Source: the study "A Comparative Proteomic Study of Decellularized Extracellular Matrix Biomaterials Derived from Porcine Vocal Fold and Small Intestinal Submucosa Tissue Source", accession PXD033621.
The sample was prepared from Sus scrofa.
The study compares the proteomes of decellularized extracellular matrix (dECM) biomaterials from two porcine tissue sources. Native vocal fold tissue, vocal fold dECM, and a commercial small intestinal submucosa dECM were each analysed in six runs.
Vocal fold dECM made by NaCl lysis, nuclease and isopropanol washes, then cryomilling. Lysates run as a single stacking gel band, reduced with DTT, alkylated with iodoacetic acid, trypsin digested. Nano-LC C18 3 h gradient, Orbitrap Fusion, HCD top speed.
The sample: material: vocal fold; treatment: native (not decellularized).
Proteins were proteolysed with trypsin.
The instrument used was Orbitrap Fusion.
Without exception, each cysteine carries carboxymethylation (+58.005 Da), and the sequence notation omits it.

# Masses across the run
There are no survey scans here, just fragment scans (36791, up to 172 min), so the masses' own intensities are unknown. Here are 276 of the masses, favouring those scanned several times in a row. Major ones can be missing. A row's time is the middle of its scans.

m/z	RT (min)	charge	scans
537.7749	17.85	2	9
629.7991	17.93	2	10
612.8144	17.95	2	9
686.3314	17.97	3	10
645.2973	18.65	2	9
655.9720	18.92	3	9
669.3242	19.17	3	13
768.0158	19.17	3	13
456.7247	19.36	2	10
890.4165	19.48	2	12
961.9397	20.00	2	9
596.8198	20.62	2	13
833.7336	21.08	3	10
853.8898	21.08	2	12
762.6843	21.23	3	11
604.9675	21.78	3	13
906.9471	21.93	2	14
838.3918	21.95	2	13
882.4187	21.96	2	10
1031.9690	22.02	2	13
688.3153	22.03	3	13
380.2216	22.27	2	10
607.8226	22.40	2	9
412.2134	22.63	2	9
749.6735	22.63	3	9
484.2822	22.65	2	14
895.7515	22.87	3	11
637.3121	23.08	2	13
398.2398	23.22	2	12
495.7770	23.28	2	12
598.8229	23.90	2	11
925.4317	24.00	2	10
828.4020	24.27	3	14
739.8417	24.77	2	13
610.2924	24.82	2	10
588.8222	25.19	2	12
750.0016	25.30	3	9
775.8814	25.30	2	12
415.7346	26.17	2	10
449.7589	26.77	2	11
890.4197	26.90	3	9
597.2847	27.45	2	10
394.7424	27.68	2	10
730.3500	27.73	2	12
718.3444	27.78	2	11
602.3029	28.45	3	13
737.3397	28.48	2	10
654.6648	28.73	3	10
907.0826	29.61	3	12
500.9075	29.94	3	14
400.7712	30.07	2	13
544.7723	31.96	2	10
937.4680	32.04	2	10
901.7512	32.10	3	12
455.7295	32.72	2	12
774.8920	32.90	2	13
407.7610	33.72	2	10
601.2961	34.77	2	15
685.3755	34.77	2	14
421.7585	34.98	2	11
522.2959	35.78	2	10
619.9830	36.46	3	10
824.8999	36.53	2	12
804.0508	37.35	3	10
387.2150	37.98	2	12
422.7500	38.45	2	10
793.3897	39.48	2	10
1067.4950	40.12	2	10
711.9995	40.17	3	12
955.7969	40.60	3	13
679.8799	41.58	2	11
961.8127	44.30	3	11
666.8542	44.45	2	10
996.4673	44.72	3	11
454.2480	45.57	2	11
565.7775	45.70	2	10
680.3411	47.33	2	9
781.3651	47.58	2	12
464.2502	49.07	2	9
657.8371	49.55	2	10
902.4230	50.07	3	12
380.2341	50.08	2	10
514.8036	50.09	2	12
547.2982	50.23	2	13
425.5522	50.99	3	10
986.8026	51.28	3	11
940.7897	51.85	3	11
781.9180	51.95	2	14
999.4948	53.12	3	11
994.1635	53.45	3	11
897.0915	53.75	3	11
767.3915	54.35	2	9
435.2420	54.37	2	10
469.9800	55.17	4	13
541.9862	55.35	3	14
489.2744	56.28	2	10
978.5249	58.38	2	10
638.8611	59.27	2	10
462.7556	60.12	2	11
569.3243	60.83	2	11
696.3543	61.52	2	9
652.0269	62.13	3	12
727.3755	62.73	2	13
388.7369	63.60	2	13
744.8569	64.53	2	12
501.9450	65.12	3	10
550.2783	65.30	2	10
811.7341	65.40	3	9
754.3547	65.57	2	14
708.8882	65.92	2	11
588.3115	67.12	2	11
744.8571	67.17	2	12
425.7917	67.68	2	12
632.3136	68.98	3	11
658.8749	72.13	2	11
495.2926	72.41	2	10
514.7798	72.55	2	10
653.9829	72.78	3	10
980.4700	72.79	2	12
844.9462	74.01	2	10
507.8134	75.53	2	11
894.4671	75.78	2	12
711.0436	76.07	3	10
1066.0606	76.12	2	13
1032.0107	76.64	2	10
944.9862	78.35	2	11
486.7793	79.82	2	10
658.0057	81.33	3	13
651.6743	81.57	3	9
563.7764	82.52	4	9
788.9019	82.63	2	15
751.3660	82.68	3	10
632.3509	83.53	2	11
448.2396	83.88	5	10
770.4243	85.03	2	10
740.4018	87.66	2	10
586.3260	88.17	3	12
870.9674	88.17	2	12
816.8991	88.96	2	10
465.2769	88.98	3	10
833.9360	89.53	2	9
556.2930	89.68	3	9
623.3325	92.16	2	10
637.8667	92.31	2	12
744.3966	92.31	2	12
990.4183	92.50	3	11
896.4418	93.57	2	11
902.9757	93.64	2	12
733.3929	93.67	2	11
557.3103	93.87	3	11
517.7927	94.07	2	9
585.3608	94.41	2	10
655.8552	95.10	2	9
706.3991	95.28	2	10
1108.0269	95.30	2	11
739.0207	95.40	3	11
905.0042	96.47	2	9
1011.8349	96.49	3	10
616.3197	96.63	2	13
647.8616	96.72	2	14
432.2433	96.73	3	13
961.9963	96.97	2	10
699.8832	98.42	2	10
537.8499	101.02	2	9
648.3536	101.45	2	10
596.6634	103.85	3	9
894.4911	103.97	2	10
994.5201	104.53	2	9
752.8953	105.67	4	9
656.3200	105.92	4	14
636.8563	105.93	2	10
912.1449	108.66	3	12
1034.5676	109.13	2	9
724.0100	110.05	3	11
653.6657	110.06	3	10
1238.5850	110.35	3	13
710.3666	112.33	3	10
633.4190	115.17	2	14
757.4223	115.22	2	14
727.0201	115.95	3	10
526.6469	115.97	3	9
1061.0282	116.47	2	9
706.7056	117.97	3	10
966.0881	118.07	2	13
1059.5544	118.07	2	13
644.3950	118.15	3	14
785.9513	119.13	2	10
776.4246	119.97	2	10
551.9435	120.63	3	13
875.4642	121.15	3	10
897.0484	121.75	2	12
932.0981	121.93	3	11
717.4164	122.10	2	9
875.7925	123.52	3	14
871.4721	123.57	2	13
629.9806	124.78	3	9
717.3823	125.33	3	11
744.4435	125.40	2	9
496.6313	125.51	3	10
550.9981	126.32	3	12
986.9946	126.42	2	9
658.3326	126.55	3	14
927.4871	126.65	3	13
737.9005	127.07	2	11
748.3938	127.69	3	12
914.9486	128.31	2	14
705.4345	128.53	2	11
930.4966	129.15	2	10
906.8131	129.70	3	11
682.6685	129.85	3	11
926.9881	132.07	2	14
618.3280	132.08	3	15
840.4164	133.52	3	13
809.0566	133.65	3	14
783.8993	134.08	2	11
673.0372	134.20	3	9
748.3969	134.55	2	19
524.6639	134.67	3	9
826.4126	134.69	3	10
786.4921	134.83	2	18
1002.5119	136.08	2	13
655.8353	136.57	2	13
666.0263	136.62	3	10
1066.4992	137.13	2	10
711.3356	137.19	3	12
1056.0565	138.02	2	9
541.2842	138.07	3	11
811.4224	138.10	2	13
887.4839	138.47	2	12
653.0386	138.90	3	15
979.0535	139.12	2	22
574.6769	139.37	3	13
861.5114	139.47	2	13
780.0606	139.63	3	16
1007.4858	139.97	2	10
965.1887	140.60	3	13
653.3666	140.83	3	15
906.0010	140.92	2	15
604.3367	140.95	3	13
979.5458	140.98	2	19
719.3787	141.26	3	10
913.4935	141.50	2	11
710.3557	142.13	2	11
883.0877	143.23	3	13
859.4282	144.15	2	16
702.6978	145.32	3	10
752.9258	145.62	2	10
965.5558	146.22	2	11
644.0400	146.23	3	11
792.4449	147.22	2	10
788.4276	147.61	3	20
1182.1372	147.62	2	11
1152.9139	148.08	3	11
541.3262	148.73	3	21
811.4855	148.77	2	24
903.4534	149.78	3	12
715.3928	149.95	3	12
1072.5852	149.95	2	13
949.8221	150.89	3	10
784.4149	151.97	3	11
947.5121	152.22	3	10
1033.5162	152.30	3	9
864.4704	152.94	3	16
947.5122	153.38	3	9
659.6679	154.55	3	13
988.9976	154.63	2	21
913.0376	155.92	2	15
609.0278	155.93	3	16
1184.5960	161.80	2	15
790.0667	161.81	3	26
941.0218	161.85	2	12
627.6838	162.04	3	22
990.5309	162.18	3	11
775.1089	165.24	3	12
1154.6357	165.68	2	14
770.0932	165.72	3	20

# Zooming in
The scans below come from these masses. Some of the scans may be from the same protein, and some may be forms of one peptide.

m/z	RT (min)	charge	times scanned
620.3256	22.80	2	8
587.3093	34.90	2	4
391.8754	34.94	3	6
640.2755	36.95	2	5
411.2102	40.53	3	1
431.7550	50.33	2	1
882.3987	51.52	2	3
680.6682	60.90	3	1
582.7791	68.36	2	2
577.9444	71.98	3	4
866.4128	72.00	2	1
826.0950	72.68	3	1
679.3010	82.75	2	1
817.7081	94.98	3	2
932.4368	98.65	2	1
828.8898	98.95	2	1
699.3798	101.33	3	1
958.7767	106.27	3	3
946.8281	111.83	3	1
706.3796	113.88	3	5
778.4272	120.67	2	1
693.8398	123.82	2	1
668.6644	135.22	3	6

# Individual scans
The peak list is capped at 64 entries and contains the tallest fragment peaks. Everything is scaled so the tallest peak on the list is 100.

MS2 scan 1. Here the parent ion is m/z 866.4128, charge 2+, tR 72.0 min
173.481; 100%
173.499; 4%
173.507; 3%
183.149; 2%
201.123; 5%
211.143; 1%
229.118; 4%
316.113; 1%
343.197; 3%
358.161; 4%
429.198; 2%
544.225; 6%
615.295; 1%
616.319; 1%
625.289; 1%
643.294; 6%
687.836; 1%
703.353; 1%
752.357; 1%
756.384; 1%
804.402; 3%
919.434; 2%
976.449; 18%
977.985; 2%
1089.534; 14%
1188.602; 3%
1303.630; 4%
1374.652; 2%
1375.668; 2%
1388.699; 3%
Proposed peptide: DLEADVIGDTSGHFQK (confidence 99%)
Source protein: Annexin (A0A8D0RSK3)
Marked peaks:
y5	616.319
y6 +S	703.353
y7 +T	804.402
y8 +D	919.434
y9 +G	976.449
y10 +I	1089.534
y11 +V	1188.602
y12 +D	1303.630
y13^2 +A	687.836
y14^2 +E	752.357
b2 +DL	229.118
b3 +E	358.161
b4 +A	429.198
b5 +D	544.225
b6 +V	643.294
b7 +I	756.384
b6-H2O	625.289
a2	201.123
a6	615.295
internal EAD	316.113

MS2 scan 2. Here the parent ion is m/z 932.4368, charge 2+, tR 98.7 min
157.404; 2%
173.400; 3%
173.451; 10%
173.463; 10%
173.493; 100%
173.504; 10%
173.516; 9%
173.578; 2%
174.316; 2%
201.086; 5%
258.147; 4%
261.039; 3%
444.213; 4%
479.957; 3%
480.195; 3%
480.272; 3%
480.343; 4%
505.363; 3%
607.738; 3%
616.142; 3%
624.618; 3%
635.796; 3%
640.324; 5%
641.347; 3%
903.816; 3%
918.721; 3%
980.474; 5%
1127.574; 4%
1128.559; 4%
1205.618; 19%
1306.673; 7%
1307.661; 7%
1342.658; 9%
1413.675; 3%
Proposed peptide: EAYSASQFDEFETVLK (confidence 90%)
Source protein: Kinectin 1 (KTN1, A0A4X1W7P8)
Marked peaks:
y8	980.474
y9 +F	1127.574
y11 +SQ	1342.658
y12 +A	1413.675
b2 +EA	201.086

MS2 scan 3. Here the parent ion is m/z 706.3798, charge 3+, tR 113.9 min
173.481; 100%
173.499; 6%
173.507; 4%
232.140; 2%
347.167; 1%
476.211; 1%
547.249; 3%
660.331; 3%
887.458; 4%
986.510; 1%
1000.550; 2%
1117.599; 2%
Proposed peptide: EKFSPLTSNLINLLAEN(+0.98)GR (confidence 90%)
Source protein: ATP synthase peripheral stalk subunit OSCP, mitochondrial (ATP5PO, Q2EN81)
Marked peaks:
y2 +GR	232.140
y3 +N(+0.98)	347.167
y4 +E	476.211
y5 +A	547.249
y6 +L	660.331
y8 +NL	887.458
y9 +I	1000.550
b10	1117.599

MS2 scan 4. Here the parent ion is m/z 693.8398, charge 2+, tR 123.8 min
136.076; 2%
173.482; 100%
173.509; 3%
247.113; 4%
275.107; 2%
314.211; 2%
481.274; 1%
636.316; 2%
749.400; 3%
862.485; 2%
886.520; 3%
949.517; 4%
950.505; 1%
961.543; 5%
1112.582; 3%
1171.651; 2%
Proposed peptide: CLYSLINEAFR (confidence 90%)
Source protein: Peroxisomal bifunctional enzyme (EHHADH, A0A8D1PFI4)
Marked peaks:
y5	636.316
y6 +I	749.400
y7 +L	862.485
y8 +S	949.517
y9 +Y	1112.582
b2 +CL	275.107
a2	247.113
imm(Y)	136.076

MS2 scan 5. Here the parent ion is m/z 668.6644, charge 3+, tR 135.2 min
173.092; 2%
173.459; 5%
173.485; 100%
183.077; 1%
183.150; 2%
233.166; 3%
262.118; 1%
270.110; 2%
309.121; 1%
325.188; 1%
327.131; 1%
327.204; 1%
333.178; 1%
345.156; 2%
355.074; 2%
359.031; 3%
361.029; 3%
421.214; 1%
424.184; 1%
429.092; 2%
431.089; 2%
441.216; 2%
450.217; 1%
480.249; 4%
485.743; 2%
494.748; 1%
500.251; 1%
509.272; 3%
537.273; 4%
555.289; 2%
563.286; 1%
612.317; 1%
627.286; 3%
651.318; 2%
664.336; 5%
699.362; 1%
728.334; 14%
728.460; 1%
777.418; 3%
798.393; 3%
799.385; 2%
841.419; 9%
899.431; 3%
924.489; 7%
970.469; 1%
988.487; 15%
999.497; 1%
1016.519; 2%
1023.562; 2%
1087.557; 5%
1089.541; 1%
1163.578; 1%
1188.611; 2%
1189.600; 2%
Proposed peptide: EASGPINFTVFLTM(+15.99)FGEK (confidence 90%)
Source protein: HUMMLC2B (HUMMLC2B, A1XQT5)
Marked peaks:
y3 +GEK	333.178
y4 +F	480.249
y5 +M(+15.99)	627.286
y6 +T	728.334
y7 +L	841.419
y7^2	421.214
y8 +F	988.487
y8^2	494.748
y9 +V	1087.557
y10 +T	1188.611
b10	1016.519
b11 +F	1163.578
y5-CH4SO	563.286
y6-CH4SO	664.336
y7-CH4SO	777.418
y8-CH4SO	924.489
y8-H2O	970.469
y8-H2O^2	485.743
y9-CH4SO	1023.562
b2-H2O	183.077
b3-H2O	270.110
b4-H2O	327.131
b5-H2O	424.184
b6-H2O	537.273
b7-H2O	651.318
b9-H2O	899.431
a2	173.092
internal PIN	325.188

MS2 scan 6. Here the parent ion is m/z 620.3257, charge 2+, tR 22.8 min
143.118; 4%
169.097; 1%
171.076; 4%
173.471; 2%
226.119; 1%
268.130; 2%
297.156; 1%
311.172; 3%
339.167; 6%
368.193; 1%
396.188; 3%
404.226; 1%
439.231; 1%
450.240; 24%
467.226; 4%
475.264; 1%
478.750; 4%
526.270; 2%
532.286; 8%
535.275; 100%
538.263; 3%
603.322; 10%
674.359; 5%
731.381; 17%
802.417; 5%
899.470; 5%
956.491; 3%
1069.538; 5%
Proposed peptide: no reliable match

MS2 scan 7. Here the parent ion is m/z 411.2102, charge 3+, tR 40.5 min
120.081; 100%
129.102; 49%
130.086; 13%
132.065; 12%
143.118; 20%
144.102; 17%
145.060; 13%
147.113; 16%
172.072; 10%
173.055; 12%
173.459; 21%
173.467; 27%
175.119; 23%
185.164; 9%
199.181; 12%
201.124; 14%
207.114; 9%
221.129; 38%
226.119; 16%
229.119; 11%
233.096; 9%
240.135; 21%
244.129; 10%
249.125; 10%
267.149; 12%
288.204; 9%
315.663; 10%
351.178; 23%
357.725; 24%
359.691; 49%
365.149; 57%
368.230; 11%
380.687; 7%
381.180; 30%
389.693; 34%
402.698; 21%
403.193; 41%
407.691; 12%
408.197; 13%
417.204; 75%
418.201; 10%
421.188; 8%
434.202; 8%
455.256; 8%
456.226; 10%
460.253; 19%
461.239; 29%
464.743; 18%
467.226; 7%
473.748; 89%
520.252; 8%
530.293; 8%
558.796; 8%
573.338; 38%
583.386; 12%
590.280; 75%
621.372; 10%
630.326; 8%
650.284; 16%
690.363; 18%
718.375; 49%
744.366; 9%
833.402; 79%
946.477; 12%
Proposed peptide: no peptide assigned

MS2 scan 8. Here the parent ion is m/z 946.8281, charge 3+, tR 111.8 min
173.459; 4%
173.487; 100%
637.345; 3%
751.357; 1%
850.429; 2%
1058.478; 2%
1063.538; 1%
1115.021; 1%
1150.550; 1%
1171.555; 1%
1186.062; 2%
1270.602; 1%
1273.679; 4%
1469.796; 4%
Proposed peptide: LSDALAVEDEQVVPVPLNVVESSSSVR (confidence 90%)
Source protein: Kinectin 1 (KTN1, A0A4X1W7P8)
Marked peaks:
y7	751.357
y8 +V	850.429
y10 +NV	1063.538
y12 +PL	1273.679
y12^2	637.345
y14 +PV	1469.796
b11	1171.555
b12 +V	1270.602

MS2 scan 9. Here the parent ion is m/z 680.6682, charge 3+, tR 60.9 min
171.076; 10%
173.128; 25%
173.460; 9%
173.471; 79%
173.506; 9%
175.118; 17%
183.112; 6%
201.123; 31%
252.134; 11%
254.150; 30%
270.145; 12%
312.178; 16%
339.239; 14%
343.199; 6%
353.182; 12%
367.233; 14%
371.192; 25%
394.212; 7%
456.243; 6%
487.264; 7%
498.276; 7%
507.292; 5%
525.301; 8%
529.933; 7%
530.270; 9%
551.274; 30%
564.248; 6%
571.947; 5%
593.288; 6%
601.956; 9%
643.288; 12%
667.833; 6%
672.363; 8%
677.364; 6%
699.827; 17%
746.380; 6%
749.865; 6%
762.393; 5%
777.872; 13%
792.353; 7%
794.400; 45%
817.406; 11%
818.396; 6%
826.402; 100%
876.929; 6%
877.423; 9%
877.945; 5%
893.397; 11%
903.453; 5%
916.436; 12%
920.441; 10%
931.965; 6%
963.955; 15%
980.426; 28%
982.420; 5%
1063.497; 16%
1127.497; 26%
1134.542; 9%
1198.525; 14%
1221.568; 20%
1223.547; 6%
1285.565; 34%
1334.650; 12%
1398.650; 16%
Proposed peptide: LSSTPGVISAFSTM(+15.99)M(+15.99)SVHR (confidence 99%)
Source protein: ATP synthase peripheral stalk subunit OSCP, mitochondrial (ATP5PO, Q2EN81)
Marked peaks:
y1 +R	175.118
y2 +H	312.178
y4 +SV	498.276
y6 +M(+15.99)M(+15.99)	792.353
y7 +T	893.397
y8 +S	980.426
y9 +F	1127.497
y9^2	564.248
y10 +A	1198.525
y11 +S	1285.565
y11^2	643.288
y12 +I	1398.650
y12^2	699.827
y14^2 +GV	777.872
y15^2 +P	826.402
y16^2 +T	876.929
y17^2 +S	920.441
y18^2 +S	963.955
b2 +LS	201.123
y8-CH4SO	916.436
y9-CH4SO	1063.497
y10-CH4SO	1134.542
y11-CH4SO	1221.568
y12-CH4SO	1334.650
y12-CH4SO^2	667.833
y15-CH4SO^2	794.400
b2-H2O	183.112
b3-H2O	270.145
b4-H2O	371.192
a2	173.128
internal PGV	254.150
internal PGVI	367.233
internal PGVISA	525.301
y16^2 13C	877.423

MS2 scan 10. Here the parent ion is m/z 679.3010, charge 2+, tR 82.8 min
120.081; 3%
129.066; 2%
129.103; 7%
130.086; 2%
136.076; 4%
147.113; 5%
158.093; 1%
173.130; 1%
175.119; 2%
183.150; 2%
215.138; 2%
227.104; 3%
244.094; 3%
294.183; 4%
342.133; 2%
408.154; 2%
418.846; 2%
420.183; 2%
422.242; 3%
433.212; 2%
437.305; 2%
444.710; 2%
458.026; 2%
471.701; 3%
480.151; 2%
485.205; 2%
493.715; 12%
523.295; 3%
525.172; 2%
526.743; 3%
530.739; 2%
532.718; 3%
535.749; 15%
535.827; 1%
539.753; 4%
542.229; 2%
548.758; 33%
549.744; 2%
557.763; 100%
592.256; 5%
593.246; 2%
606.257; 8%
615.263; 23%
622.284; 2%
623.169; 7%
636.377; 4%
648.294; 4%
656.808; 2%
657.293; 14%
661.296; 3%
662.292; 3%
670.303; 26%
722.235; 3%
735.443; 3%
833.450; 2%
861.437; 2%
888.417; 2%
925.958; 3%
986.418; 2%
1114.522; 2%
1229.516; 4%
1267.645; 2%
Proposed peptide: GADPEDVITGAFK plus a calcium ion in place of two protons (+37.947 Da), site not determined (confidence 90%)
Source protein: HUMMLC2B (HUMMLC2B, A1XQT5)
Marked peaks:
y1 +K	147.113
y2 +F	294.183
y4 +GA	422.242
y5 +T	523.295
y6 +I	636.377
y7 +V	735.443
y8 +D(+37.95)	888.417
y8^2	444.710
y10 +PE	1114.522
y10^2	557.763
y11 +D	1229.516
y11^2	615.263
b2 +GA	129.066
b3 +D	244.094
b6 +PED(+37.95)	623.169
b7 +V	722.235
y1-H2O	129.103
y1-NH3	130.086
y10-H2O^2	548.758
y11-H2O^2	606.257
p-H2O^2	670.303
internal IT	215.138
internal PE	227.104
internal DPE	342.133
imm(F)	120.081

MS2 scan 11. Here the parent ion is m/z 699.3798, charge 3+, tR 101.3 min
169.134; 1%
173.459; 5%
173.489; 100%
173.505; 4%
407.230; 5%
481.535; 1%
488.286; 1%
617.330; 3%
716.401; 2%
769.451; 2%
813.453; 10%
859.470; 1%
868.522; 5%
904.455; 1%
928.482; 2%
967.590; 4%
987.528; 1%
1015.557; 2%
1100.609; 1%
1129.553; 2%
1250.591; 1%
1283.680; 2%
Proposed peptide: KLGILDEVVNSDPVEEAIR (confidence 90%)
Source protein: Peroxisomal bifunctional enzyme (EHHADH, A0A8D1PFI4)
Marked peaks:
y4	488.286
y5 +E	617.330
y6 +V	716.401
y7 +P	813.453
y7^2	407.230
y8 +D	928.482
y10 +NS	1129.553
b7	769.451
b8 +V	868.522
b9 +V	967.590

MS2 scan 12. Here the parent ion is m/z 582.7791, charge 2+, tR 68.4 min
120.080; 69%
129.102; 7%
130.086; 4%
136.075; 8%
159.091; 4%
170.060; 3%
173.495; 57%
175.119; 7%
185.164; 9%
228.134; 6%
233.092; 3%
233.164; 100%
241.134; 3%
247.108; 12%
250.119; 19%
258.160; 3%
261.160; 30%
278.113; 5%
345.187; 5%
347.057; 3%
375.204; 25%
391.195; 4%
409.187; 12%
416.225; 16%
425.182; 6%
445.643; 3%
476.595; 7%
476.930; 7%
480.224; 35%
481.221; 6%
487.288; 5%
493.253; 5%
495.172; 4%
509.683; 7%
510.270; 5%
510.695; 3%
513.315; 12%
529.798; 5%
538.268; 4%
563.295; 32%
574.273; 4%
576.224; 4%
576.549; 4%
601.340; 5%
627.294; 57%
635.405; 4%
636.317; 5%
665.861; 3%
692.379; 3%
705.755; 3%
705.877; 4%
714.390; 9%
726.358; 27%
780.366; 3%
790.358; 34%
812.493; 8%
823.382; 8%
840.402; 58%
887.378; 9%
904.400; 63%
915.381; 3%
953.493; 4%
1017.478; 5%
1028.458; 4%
Proposed peptide: FLNYFASM(+15.99)R (confidence 99%)
Source protein: NADH dehydrogenase [ubiquinone] 1 alpha subcomplex subunit 9, mitochondrial (NDUFA9, A0A287AE88)
Marked peaks:
y1 +R	175.119
y3 +SM(+15.99)	409.187
y4 +A	480.224
y5 +F	627.294
y6 +Y	790.358
y7 +N	904.400
y8 +L	1017.478
b2 +FL	261.160
b3 +N	375.204
b4 +Y	538.268
y3-CH4SO	345.187
y4-CH4SO	416.225
y5-CH4SO	563.295
y6-CH4SO	726.358
y7-CH4SO	840.402
y7-NH3	887.378
y8-CH4SO	953.493
a2	233.164
a4	510.270
internal LN	228.134
internal NY-CO	250.119
internal NY	278.113
internal LNY	391.195
internal NYF	425.182
imm(F)	120.080
imm(Y)	136.075

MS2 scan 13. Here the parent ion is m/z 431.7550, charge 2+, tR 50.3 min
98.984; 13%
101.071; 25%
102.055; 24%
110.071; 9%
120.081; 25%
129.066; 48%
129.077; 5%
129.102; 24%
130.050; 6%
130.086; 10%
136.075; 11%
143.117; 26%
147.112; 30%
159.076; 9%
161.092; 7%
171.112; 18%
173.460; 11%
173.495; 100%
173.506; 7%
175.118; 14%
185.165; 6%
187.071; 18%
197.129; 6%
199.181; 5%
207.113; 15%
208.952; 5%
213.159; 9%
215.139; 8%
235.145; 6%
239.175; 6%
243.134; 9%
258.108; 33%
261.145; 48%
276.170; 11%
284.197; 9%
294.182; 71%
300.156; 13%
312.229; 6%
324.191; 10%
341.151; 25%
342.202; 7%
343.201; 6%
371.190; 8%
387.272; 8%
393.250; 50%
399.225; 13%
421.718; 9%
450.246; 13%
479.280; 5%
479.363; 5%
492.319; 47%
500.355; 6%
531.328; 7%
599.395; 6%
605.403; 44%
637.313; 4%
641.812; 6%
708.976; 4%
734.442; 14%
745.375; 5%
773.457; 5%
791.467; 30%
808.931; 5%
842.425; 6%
Proposed peptide: AGEIVVFK (confidence 99%)
Source protein: Signal peptidase complex catalytic subunit SEC11 (A0A480QU32)
Marked peaks:
y1 +K	147.112
y2 +F	294.182
y3 +V	393.250
y4 +V	492.319
y5 +I	605.403
y6 +E	734.442
y7 +G	791.467
b2 +AG	129.066
b3 +E	258.108
b4 +I	371.190
y1-H2O	129.102
y1-NH3	130.086
y2-H2O	276.170
y7-H2O	773.457
a2	101.071
a4	343.201
internal GE-CO	159.076
internal IV-CO	185.165
internal GE	187.071
internal IV	213.159
internal EI-CO	215.139
internal EI	243.134
internal GEI	300.156
internal IVV	312.229
internal EIV-H2O	324.191
internal EIV	342.202
internal GEIV	399.225
imm(E)	102.055
imm(F)	120.081

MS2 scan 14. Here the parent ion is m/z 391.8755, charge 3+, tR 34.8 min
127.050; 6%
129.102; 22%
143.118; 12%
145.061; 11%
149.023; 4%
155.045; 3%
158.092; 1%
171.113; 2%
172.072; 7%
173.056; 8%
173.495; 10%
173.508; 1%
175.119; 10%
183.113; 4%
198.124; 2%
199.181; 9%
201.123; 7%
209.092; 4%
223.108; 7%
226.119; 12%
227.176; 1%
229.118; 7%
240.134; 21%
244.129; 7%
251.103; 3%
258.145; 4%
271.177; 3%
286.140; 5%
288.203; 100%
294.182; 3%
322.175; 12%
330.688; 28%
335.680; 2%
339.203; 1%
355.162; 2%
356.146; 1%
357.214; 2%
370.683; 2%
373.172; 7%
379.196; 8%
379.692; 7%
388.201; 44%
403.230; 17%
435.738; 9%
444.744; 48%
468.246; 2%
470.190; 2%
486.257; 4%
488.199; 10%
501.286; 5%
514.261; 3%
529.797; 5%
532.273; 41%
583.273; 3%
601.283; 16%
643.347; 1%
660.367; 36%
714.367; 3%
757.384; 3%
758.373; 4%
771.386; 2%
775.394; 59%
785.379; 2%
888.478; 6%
Proposed peptide: DGIIDKEDLR (confidence 99%)
Source protein: HUMMLC2B (HUMMLC2B, A1XQT5)
Marked peaks:
y1 +R	175.119
y2 +L	288.203
y3 +D	403.230
y4 +E	532.273
y5 +K	660.367
y5^2	330.688
y6 +D	775.394
y6^2	388.201
y7 +I	888.478
y7^2	444.744
y8^2 +I	501.286
y9^2 +G	529.797
b2 +DG	173.056
b3 +I	286.140
b7	771.386
y1-NH3	158.092
y2-NH3	271.177
y4-H2O	514.261
y5-NH3	643.347
y5-NH3^2	322.175
y6-H2O	757.384
y6-NH3	758.373
y6-H2O^2	379.196
y6-NH3^2	379.692
y7-H2O^2	435.738
b2-H2O	155.045
a2	145.061
a3	258.145
internal GI-CO	143.118
internal GI	171.113
internal II-CO	199.181
internal ID-CO	201.123
internal II	227.176
internal ID	229.118
internal DK	244.129
internal DKE-H2O	355.162
internal IDK	357.214
internal DKE	373.172
internal IDKE	486.257
internal DKED	488.199

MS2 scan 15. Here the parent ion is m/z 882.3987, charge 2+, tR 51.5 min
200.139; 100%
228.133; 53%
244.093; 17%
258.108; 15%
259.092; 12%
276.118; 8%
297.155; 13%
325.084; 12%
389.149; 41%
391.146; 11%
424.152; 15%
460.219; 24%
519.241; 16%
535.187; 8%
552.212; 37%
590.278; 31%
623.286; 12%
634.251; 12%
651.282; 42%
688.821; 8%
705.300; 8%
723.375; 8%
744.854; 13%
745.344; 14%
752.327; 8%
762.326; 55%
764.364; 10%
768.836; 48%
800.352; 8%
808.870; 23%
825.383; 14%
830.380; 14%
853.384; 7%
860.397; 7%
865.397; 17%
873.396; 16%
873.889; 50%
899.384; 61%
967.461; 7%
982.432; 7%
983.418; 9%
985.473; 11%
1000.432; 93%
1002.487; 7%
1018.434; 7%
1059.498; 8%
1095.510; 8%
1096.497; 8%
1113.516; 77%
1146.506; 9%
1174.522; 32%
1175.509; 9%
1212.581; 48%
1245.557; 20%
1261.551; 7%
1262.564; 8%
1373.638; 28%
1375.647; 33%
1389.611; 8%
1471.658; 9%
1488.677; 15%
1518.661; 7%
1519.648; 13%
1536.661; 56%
Proposed peptide: NICYVITHGDAKDQE (confidence 99%)
Source protein: HUMMLC2B (HUMMLC2B, A1XQT5)
Marked peaks:
y2 +QE	276.118
y3 +D	391.146
y4 +K	519.241
y5 +A	590.278
y6 +D	705.300
y7 +G	762.326
y8 +H	899.384
y9 +T	1000.432
y10 +I	1113.516
y11 +V	1212.581
y12 +Y	1375.647
y13 +C	1536.661
y13^2	768.836
y14^2 +I	825.383
b2 +NI	228.133
b3 +C	389.149
b4 +Y	552.212
b5 +V	651.282
b6 +I	764.364
b9 +THG	1059.498
b10 +D	1174.522
b11 +A	1245.557
b11^2	623.286
b13 +KD	1488.677
b14^2 +Q	808.870
y2-H2O	258.108
y2-NH3	259.092
y10-H2O	1095.510
y10-NH3	1096.497
y13-H2O	1518.661
y13-NH3	1519.648
b4-NH3	535.187
b5-NH3	634.251
b13-NH3	1471.658
b14-NH3^2	800.352
a2	200.139
p-H2O^2	873.396
p-NH3^2	873.889
internal DQ	244.093
internal CY	325.084
internal CYV	424.152

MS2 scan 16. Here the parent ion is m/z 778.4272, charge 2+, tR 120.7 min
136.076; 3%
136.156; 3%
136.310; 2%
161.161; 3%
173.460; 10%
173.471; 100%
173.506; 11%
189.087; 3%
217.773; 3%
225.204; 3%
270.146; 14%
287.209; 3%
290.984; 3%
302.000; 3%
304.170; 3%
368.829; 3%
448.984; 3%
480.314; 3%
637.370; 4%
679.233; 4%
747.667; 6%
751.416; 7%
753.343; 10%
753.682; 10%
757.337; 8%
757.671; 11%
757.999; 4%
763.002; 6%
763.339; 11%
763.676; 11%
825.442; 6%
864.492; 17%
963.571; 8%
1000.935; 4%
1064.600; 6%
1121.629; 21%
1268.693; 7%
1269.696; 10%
Proposed peptide: STVFGTVLNYVSLR (confidence 99%)
Source protein: Terpene cyclase/mutase family member (LSS, A0A4X1T3J6)
Marked peaks:
y5	637.370
y6 +N	751.416
y7 +L	864.492
y8 +V	963.571
y9 +T	1064.600
y10 +G	1121.629
y11 +F	1268.693
b2 +ST	189.087
b3-H2O	270.146
imm(Y)	136.076
y11 13C	1269.696

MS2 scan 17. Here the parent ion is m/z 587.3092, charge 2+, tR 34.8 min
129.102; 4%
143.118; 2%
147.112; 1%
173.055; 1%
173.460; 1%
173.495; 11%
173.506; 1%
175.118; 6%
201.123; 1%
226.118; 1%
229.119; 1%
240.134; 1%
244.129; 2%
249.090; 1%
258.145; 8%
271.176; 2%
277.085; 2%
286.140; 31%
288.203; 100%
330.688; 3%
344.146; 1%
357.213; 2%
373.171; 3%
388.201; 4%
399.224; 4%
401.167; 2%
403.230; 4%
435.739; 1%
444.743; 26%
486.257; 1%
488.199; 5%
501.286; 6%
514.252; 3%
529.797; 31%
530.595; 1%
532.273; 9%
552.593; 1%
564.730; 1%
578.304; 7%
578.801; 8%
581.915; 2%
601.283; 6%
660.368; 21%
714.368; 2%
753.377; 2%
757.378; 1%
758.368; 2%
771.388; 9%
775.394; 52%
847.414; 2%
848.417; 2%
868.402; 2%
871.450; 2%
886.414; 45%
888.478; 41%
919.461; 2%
Same neutral mass as scan 14, in a different charge state and at about the same time. Shared peaks include scan 14's y5, y5^2, y6, y6^2, y7, y7^2, y8^2 and y9^2.
Proposed peptide: DGIIDKEDLR (confidence 99%)
Source protein: HUMMLC2B (HUMMLC2B, A1XQT5)
Marked peaks:
y1 +R	175.118
y2 +L	288.203
y3 +D	403.230
y4 +E	532.273
y5 +K	660.368
y5^2	330.688
y6 +D	775.394
y6^2	388.201
y7 +I	888.478
y7^2	444.743
y8^2 +I	501.286
y9^2 +G	529.797
b2 +DG	173.055
b3 +I	286.140
b4 +I	399.224
b5 +D	514.252
b7 +KE	771.388
b8 +D	886.414
y2-NH3	271.176
y6-H2O	757.378
y6-NH3	758.368
y7-NH3	871.450
y7-H2O^2	435.739
b7-H2O	753.377
b8-H2O	868.402
a3	258.145
a5	486.257
p-H2O^2	578.304
p-NH3^2	578.801
internal ID-CO	201.123
internal ID	229.119
internal DK	244.129
internal IDK	357.213
internal DKE	373.171
internal DKED	488.199

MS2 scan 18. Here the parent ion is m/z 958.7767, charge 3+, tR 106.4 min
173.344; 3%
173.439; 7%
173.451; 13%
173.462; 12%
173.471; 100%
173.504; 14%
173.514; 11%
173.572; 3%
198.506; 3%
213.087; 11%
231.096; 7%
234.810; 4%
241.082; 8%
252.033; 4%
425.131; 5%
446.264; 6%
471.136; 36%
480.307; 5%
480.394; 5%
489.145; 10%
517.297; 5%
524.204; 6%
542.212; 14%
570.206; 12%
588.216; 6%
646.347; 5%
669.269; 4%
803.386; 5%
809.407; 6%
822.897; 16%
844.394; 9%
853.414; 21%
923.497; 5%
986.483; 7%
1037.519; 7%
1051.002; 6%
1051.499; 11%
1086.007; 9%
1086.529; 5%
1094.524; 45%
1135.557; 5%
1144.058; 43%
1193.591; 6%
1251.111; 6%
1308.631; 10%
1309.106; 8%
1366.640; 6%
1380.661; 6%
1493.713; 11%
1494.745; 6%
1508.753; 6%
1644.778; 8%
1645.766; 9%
Proposed peptide: EEDDVVSEDLVHQDVQDLYEAGELK (confidence 99%)
Source protein: Annexin (A0A8D0RSK3)
Marked peaks:
y4	446.264
y5 +A	517.297
y6 +E	646.347
y7 +Y	809.407
y9 +DL	1037.519
y14	1644.778
y14^2	822.897
y17^2 +DLV	986.483
y18^2 +E	1051.002
y19^2 +S	1094.524
y20^2 +V	1144.058
y21^2 +V	1193.591
y22^2 +D	1251.111
y23^2 +D	1308.631
b4	489.145
b5 +V	588.216
y19-NH3^2	1086.007
y20-NH3^2	1135.557
b2-H2O	241.082
b4-H2O	471.136
b5-H2O	570.206
b6-H2O	669.269
a2	231.096
y18^2 13C	1051.499

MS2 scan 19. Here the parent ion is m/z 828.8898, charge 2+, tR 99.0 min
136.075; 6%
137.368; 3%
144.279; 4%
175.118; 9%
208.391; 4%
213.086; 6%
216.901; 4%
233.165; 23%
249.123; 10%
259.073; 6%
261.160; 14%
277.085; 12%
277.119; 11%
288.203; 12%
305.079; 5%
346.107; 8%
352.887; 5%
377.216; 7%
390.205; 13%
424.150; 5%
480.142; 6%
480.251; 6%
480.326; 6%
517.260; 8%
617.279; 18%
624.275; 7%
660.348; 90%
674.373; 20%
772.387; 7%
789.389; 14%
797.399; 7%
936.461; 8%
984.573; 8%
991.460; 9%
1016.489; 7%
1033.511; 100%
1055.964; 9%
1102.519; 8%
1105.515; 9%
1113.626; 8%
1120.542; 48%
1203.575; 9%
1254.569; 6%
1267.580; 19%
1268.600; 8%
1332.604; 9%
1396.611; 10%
Proposed peptide: LFEM(+15.99)SPFEPWTTR (confidence 99%)
Source protein: a variant or close relative of NADH dehydrogenase [ubiquinone] 1 alpha subcomplex subunit 9, mitochondrial (NDUFA9, A0A287AE88)
Marked peaks:
y1 +R	175.118
y3 +TT	377.216
y5 +PW	660.348
y6 +E	789.389
y7 +F	936.461
y8 +P	1033.511
y8^2	517.260
y9 +S	1120.542
y10 +M(+15.99)	1267.580
y11 +E	1396.611
b2 +LF	261.160
b3 +E	390.205
b5 +M(+15.99)S	624.275
y8-NH3	1016.489
y10-CH4SO	1203.575
a2	233.165
internal FE-CO	249.123
internal EM(+15.99)-H2O	259.073
internal EM(+15.99)	277.085
internal FE	277.119

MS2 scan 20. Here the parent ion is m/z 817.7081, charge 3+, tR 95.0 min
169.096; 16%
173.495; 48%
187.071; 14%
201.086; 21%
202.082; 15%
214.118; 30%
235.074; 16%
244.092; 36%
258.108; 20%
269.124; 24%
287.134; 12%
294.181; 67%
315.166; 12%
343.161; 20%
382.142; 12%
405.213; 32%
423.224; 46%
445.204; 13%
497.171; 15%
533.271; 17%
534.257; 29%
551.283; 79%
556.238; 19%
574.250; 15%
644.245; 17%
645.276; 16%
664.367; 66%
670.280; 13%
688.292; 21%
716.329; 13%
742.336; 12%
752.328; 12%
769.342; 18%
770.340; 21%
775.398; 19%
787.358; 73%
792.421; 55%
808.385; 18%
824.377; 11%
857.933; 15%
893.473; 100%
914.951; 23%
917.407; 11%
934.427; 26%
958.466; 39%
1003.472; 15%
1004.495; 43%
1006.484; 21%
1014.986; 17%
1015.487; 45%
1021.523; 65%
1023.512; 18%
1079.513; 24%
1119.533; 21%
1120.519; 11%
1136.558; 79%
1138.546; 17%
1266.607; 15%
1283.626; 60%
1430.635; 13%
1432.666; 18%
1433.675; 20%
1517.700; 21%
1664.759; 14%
Proposed peptide: AAAEGSSNVFSM(+15.99)FDQTQIQEFK (confidence 99%)
Source protein: HUMMLC2B (HUMMLC2B, A1XQT5)
Marked peaks:
y2 +FK	294.181
y3 +E	423.224
y4 +Q	551.283
y5 +I	664.367
y6 +Q	792.421
y7 +T	893.473
y8 +Q	1021.523
y9 +D	1136.558
y10 +F	1283.626
y12 +SM(+15.99)	1517.700
y13 +F	1664.759
b3 +AAA	214.118
b4 +E	343.161
b7 +GSS	574.250
b8 +N	688.292
b9 +V	787.358
b10 +F	934.427
y3-H2O	405.213
y4-H2O	533.271
y4-NH3	534.257
y6-NH3	775.398
y8-NH3	1004.495
y9-NH3	1119.533
y10-NH3	1266.607
y13-NH3^2	824.377
b7-H2O	556.238
b8-H2O	670.280
b9-H2O	769.342
b10-NH3	917.407
a4	315.166
internal EG	187.071
internal AE	201.086
internal SN	202.082
internal SM(+15.99)	235.074
internal DQ	244.092
internal QE	258.108
internal FSM(+15.99)	382.142
internal SM(+15.99)FD	497.171

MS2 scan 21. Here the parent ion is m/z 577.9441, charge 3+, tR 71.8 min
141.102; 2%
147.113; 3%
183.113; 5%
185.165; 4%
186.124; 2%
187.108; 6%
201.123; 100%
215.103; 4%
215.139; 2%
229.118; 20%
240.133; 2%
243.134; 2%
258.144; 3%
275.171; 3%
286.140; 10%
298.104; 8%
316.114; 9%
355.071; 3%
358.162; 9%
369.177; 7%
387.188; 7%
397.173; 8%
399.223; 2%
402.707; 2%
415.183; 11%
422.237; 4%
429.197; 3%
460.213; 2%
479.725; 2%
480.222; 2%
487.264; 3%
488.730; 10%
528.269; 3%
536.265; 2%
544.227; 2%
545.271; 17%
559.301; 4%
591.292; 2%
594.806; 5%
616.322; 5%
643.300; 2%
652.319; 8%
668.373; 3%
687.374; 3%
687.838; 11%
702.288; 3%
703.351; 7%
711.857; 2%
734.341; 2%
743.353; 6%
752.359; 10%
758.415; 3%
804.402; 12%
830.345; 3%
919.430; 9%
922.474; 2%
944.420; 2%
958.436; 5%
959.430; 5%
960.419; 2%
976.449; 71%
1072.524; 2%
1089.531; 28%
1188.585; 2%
Same neutral mass as scan 1, in a different charge state and at about the same time. The peaks in common include scan 1's y5, y6, y7, y8, y9, y10, y13^2 and y14^2.
Proposed peptide: DLEADVIGDTSGHFQK (confidence 99%)
Source protein: Annexin (A0A8D0RSK3)
Marked peaks:
y1 +K	147.113
y2 +Q	275.171
y3 +F	422.237
y4 +H	559.301
y5 +G	616.322
y6 +S	703.351
y7 +T	804.402
y7^2	402.707
y8 +D	919.430
y8^2	460.213
y9 +G	976.449
y9^2	488.730
y10 +I	1089.531
y10^2	545.271
y11^2 +V	594.806
y12^2 +D	652.319
y13^2 +A	687.838
y14^2 +E	752.359
b2 +DL	229.118
b3 +E	358.162
b4 +A	429.197
b5 +D	544.227
b6 +V	643.300
y2-NH3	258.144
y9-H2O	958.436
y9-NH3	959.430
y9-H2O^2	479.725
y9-NH3^2	480.222
y10-NH3	1072.524
y10-H2O^2	536.265
y14-H2O^2	743.353
a2	201.123
internal DV-CO	187.108
internal DV	215.103
internal LE-CO	215.139
internal LE	243.134
internal ADV	286.140
internal EAD-H2O	298.104
internal EAD	316.114
internal IGDT	387.188
internal ADVI	399.223
internal EADV	415.183

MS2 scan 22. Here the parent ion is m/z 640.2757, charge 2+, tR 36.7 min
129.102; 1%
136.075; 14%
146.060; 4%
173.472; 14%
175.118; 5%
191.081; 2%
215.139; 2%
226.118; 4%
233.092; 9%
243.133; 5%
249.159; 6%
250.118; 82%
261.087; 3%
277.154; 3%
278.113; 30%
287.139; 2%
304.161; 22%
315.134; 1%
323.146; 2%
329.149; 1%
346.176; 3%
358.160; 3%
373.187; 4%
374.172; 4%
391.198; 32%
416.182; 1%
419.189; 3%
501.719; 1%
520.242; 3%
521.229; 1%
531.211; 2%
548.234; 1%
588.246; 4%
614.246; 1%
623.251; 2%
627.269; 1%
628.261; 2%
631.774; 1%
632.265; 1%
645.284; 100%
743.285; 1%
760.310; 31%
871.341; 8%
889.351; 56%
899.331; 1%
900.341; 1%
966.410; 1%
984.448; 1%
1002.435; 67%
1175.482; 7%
Proposed peptide: NYLEDPEDER (confidence 99%)
Source protein: Calcium-transporting ATPase (A0A8D0TBQ1)
Marked peaks:
y1 +R	175.118
y2 +E	304.161
y3 +D	419.189
y4 +E	548.234
y5 +P	645.284
y5^2	323.146
y6 +D	760.310
y7 +E	889.351
y8 +L	1002.435
y8^2	501.719
b2 +NY	278.113
b3 +L	391.198
b4 +E	520.242
y2-NH3	287.139
y4-NH3	531.211
y5-H2O	627.269
y5-NH3	628.261
y6-NH3	743.285
y7-H2O	871.341
b2-NH3	261.087
b3-H2O	373.187
b3-NH3	374.172
a2	250.118
internal LE-CO	215.139
internal LE	243.133
internal YL-CO	249.159
internal YL	277.154
internal LED	358.160
imm(Y)	136.075

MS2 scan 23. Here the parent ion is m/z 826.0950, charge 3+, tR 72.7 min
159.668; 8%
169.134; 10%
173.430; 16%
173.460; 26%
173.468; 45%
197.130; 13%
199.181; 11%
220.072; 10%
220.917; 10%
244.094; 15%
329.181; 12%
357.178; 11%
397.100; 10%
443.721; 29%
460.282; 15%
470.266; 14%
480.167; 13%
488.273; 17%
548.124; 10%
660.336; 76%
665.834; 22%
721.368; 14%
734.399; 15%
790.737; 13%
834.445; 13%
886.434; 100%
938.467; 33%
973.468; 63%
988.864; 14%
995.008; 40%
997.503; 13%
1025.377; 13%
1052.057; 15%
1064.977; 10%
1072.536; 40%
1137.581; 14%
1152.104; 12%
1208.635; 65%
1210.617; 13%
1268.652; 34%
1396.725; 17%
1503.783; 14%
Proposed peptide: SSSLLIDVQHGAPVVSPEPETSAR (confidence 90%)
Source protein: Synaptopodin (A0A8D1PNB7)
Marked peaks:
y6	660.336
y8 +PE	886.434
y8^2	443.721
y9 +S	973.468
y10 +V	1072.536
y12 +PV	1268.652
y14 +GA	1396.725
y18^2	938.467
y19^2 +I	995.008
b5	488.273
b11	1137.581
b12 +A	1208.635
b3-H2O	244.094
b4-H2O	357.178
b5-H2O	470.266
a5	460.282
internal PV-CO	169.134
internal PV	197.130

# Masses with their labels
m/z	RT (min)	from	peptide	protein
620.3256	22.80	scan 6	unassigned	-
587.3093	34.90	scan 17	DGIIDKEDLR	HUMMLC2B
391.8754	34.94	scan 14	DGIIDKEDLR	HUMMLC2B
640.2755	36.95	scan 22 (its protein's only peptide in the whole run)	NYLEDPEDER	Calcium-transporting ATPase (A0A8D0TBQ1) (rests on one peptide)
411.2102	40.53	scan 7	unassigned	-
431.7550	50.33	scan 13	AGEIVVFK	Signal peptidase complex catalytic subunit SEC11 (A0A480QU32)
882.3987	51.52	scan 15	NICYVITHGDAKDQE	HUMMLC2B
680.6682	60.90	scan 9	LSSTPGVISAFSTM(+15.99)M(+15.99)SVHR	ATP5PO
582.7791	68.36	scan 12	FLNYFASM(+15.99)R	NDUFA9
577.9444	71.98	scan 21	DLEADVIGDTSGHFQK	Annexin (A0A8D0RSK3)
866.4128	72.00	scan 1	DLEADVIGDTSGHFQK	Annexin (A0A8D0RSK3)
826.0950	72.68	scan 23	SSSLLIDVQHGAPVVSPEPETSAR	Synaptopodin (A0A8D1PNB7)
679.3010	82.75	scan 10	GADPEDVITGAFK + a calcium ion in place of two protons (+37.947 Da) (site open)	HUMMLC2B
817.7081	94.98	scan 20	AAAEGSSNVFSM(+15.99)FDQTQIQEFK	HUMMLC2B
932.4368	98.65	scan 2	EAYSASQFDEFETVLK	KTN1
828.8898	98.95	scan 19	LFEM(+15.99)SPFEPWTTR	a variant or close relative of NDUFA9
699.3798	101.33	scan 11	KLGILDEVVNSDPVEEAIR	EHHADH
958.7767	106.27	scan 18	EEDDVVSEDLVHQDVQDLYEAGELK	Annexin (A0A8D0RSK3)
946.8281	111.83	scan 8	LSDALAVEDEQVVPVPLNVVESSSSVR	KTN1
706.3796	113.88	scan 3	EKFSPLTSNLINLLAEN(+0.98)GR	ATP5PO
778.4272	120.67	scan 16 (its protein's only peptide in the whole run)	STVFGTVLNYVSLR	LSS (rests on one peptide)
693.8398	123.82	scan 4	CLYSLINEAFR	EHHADH
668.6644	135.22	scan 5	EASGPINFTVFLTM(+15.99)FGEK	HUMMLC2B

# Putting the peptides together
- Scans 1, 18 and 21: 2 peptides of Annexin (A0A8D0RSK3). These scans cover residues 144-159 and 170-194 of its 676 residues.
- Scans 2 and 8: 2 peptides of Kinectin 1 (KTN1, A0A4X1W7P8). These scans cover residues 86-112 and 921-936 of its 1380 residues.
- Scans 3 and 9: 2 peptides of ATP synthase peripheral stalk subunit OSCP, mitochondrial (ATP5PO, Q2EN81). These scans cover residues 99-136 of its 213 residues.
- Scans 4 and 11: 2 peptides of Peroxisomal bifunctional enzyme (EHHADH, A0A8D1PFI4). These scans cover residues 173-191 and 631-641 of its 731 residues.
- Scans 5, 10, 14, 15, 17 and 20: 5 peptides of HUMMLC2B (HUMMLC2B, A1XQT5). These scans cover residues 10-31, 42-51, 73-90, 93-105 and 155-169 of its 169 residues.
- Scans 12 and 19: 2 peptides of NADH dehydrogenase [ubiquinone] 1 alpha subcomplex subunit 9, mitochondrial (NDUFA9, A0A287AE88) or of its close relatives.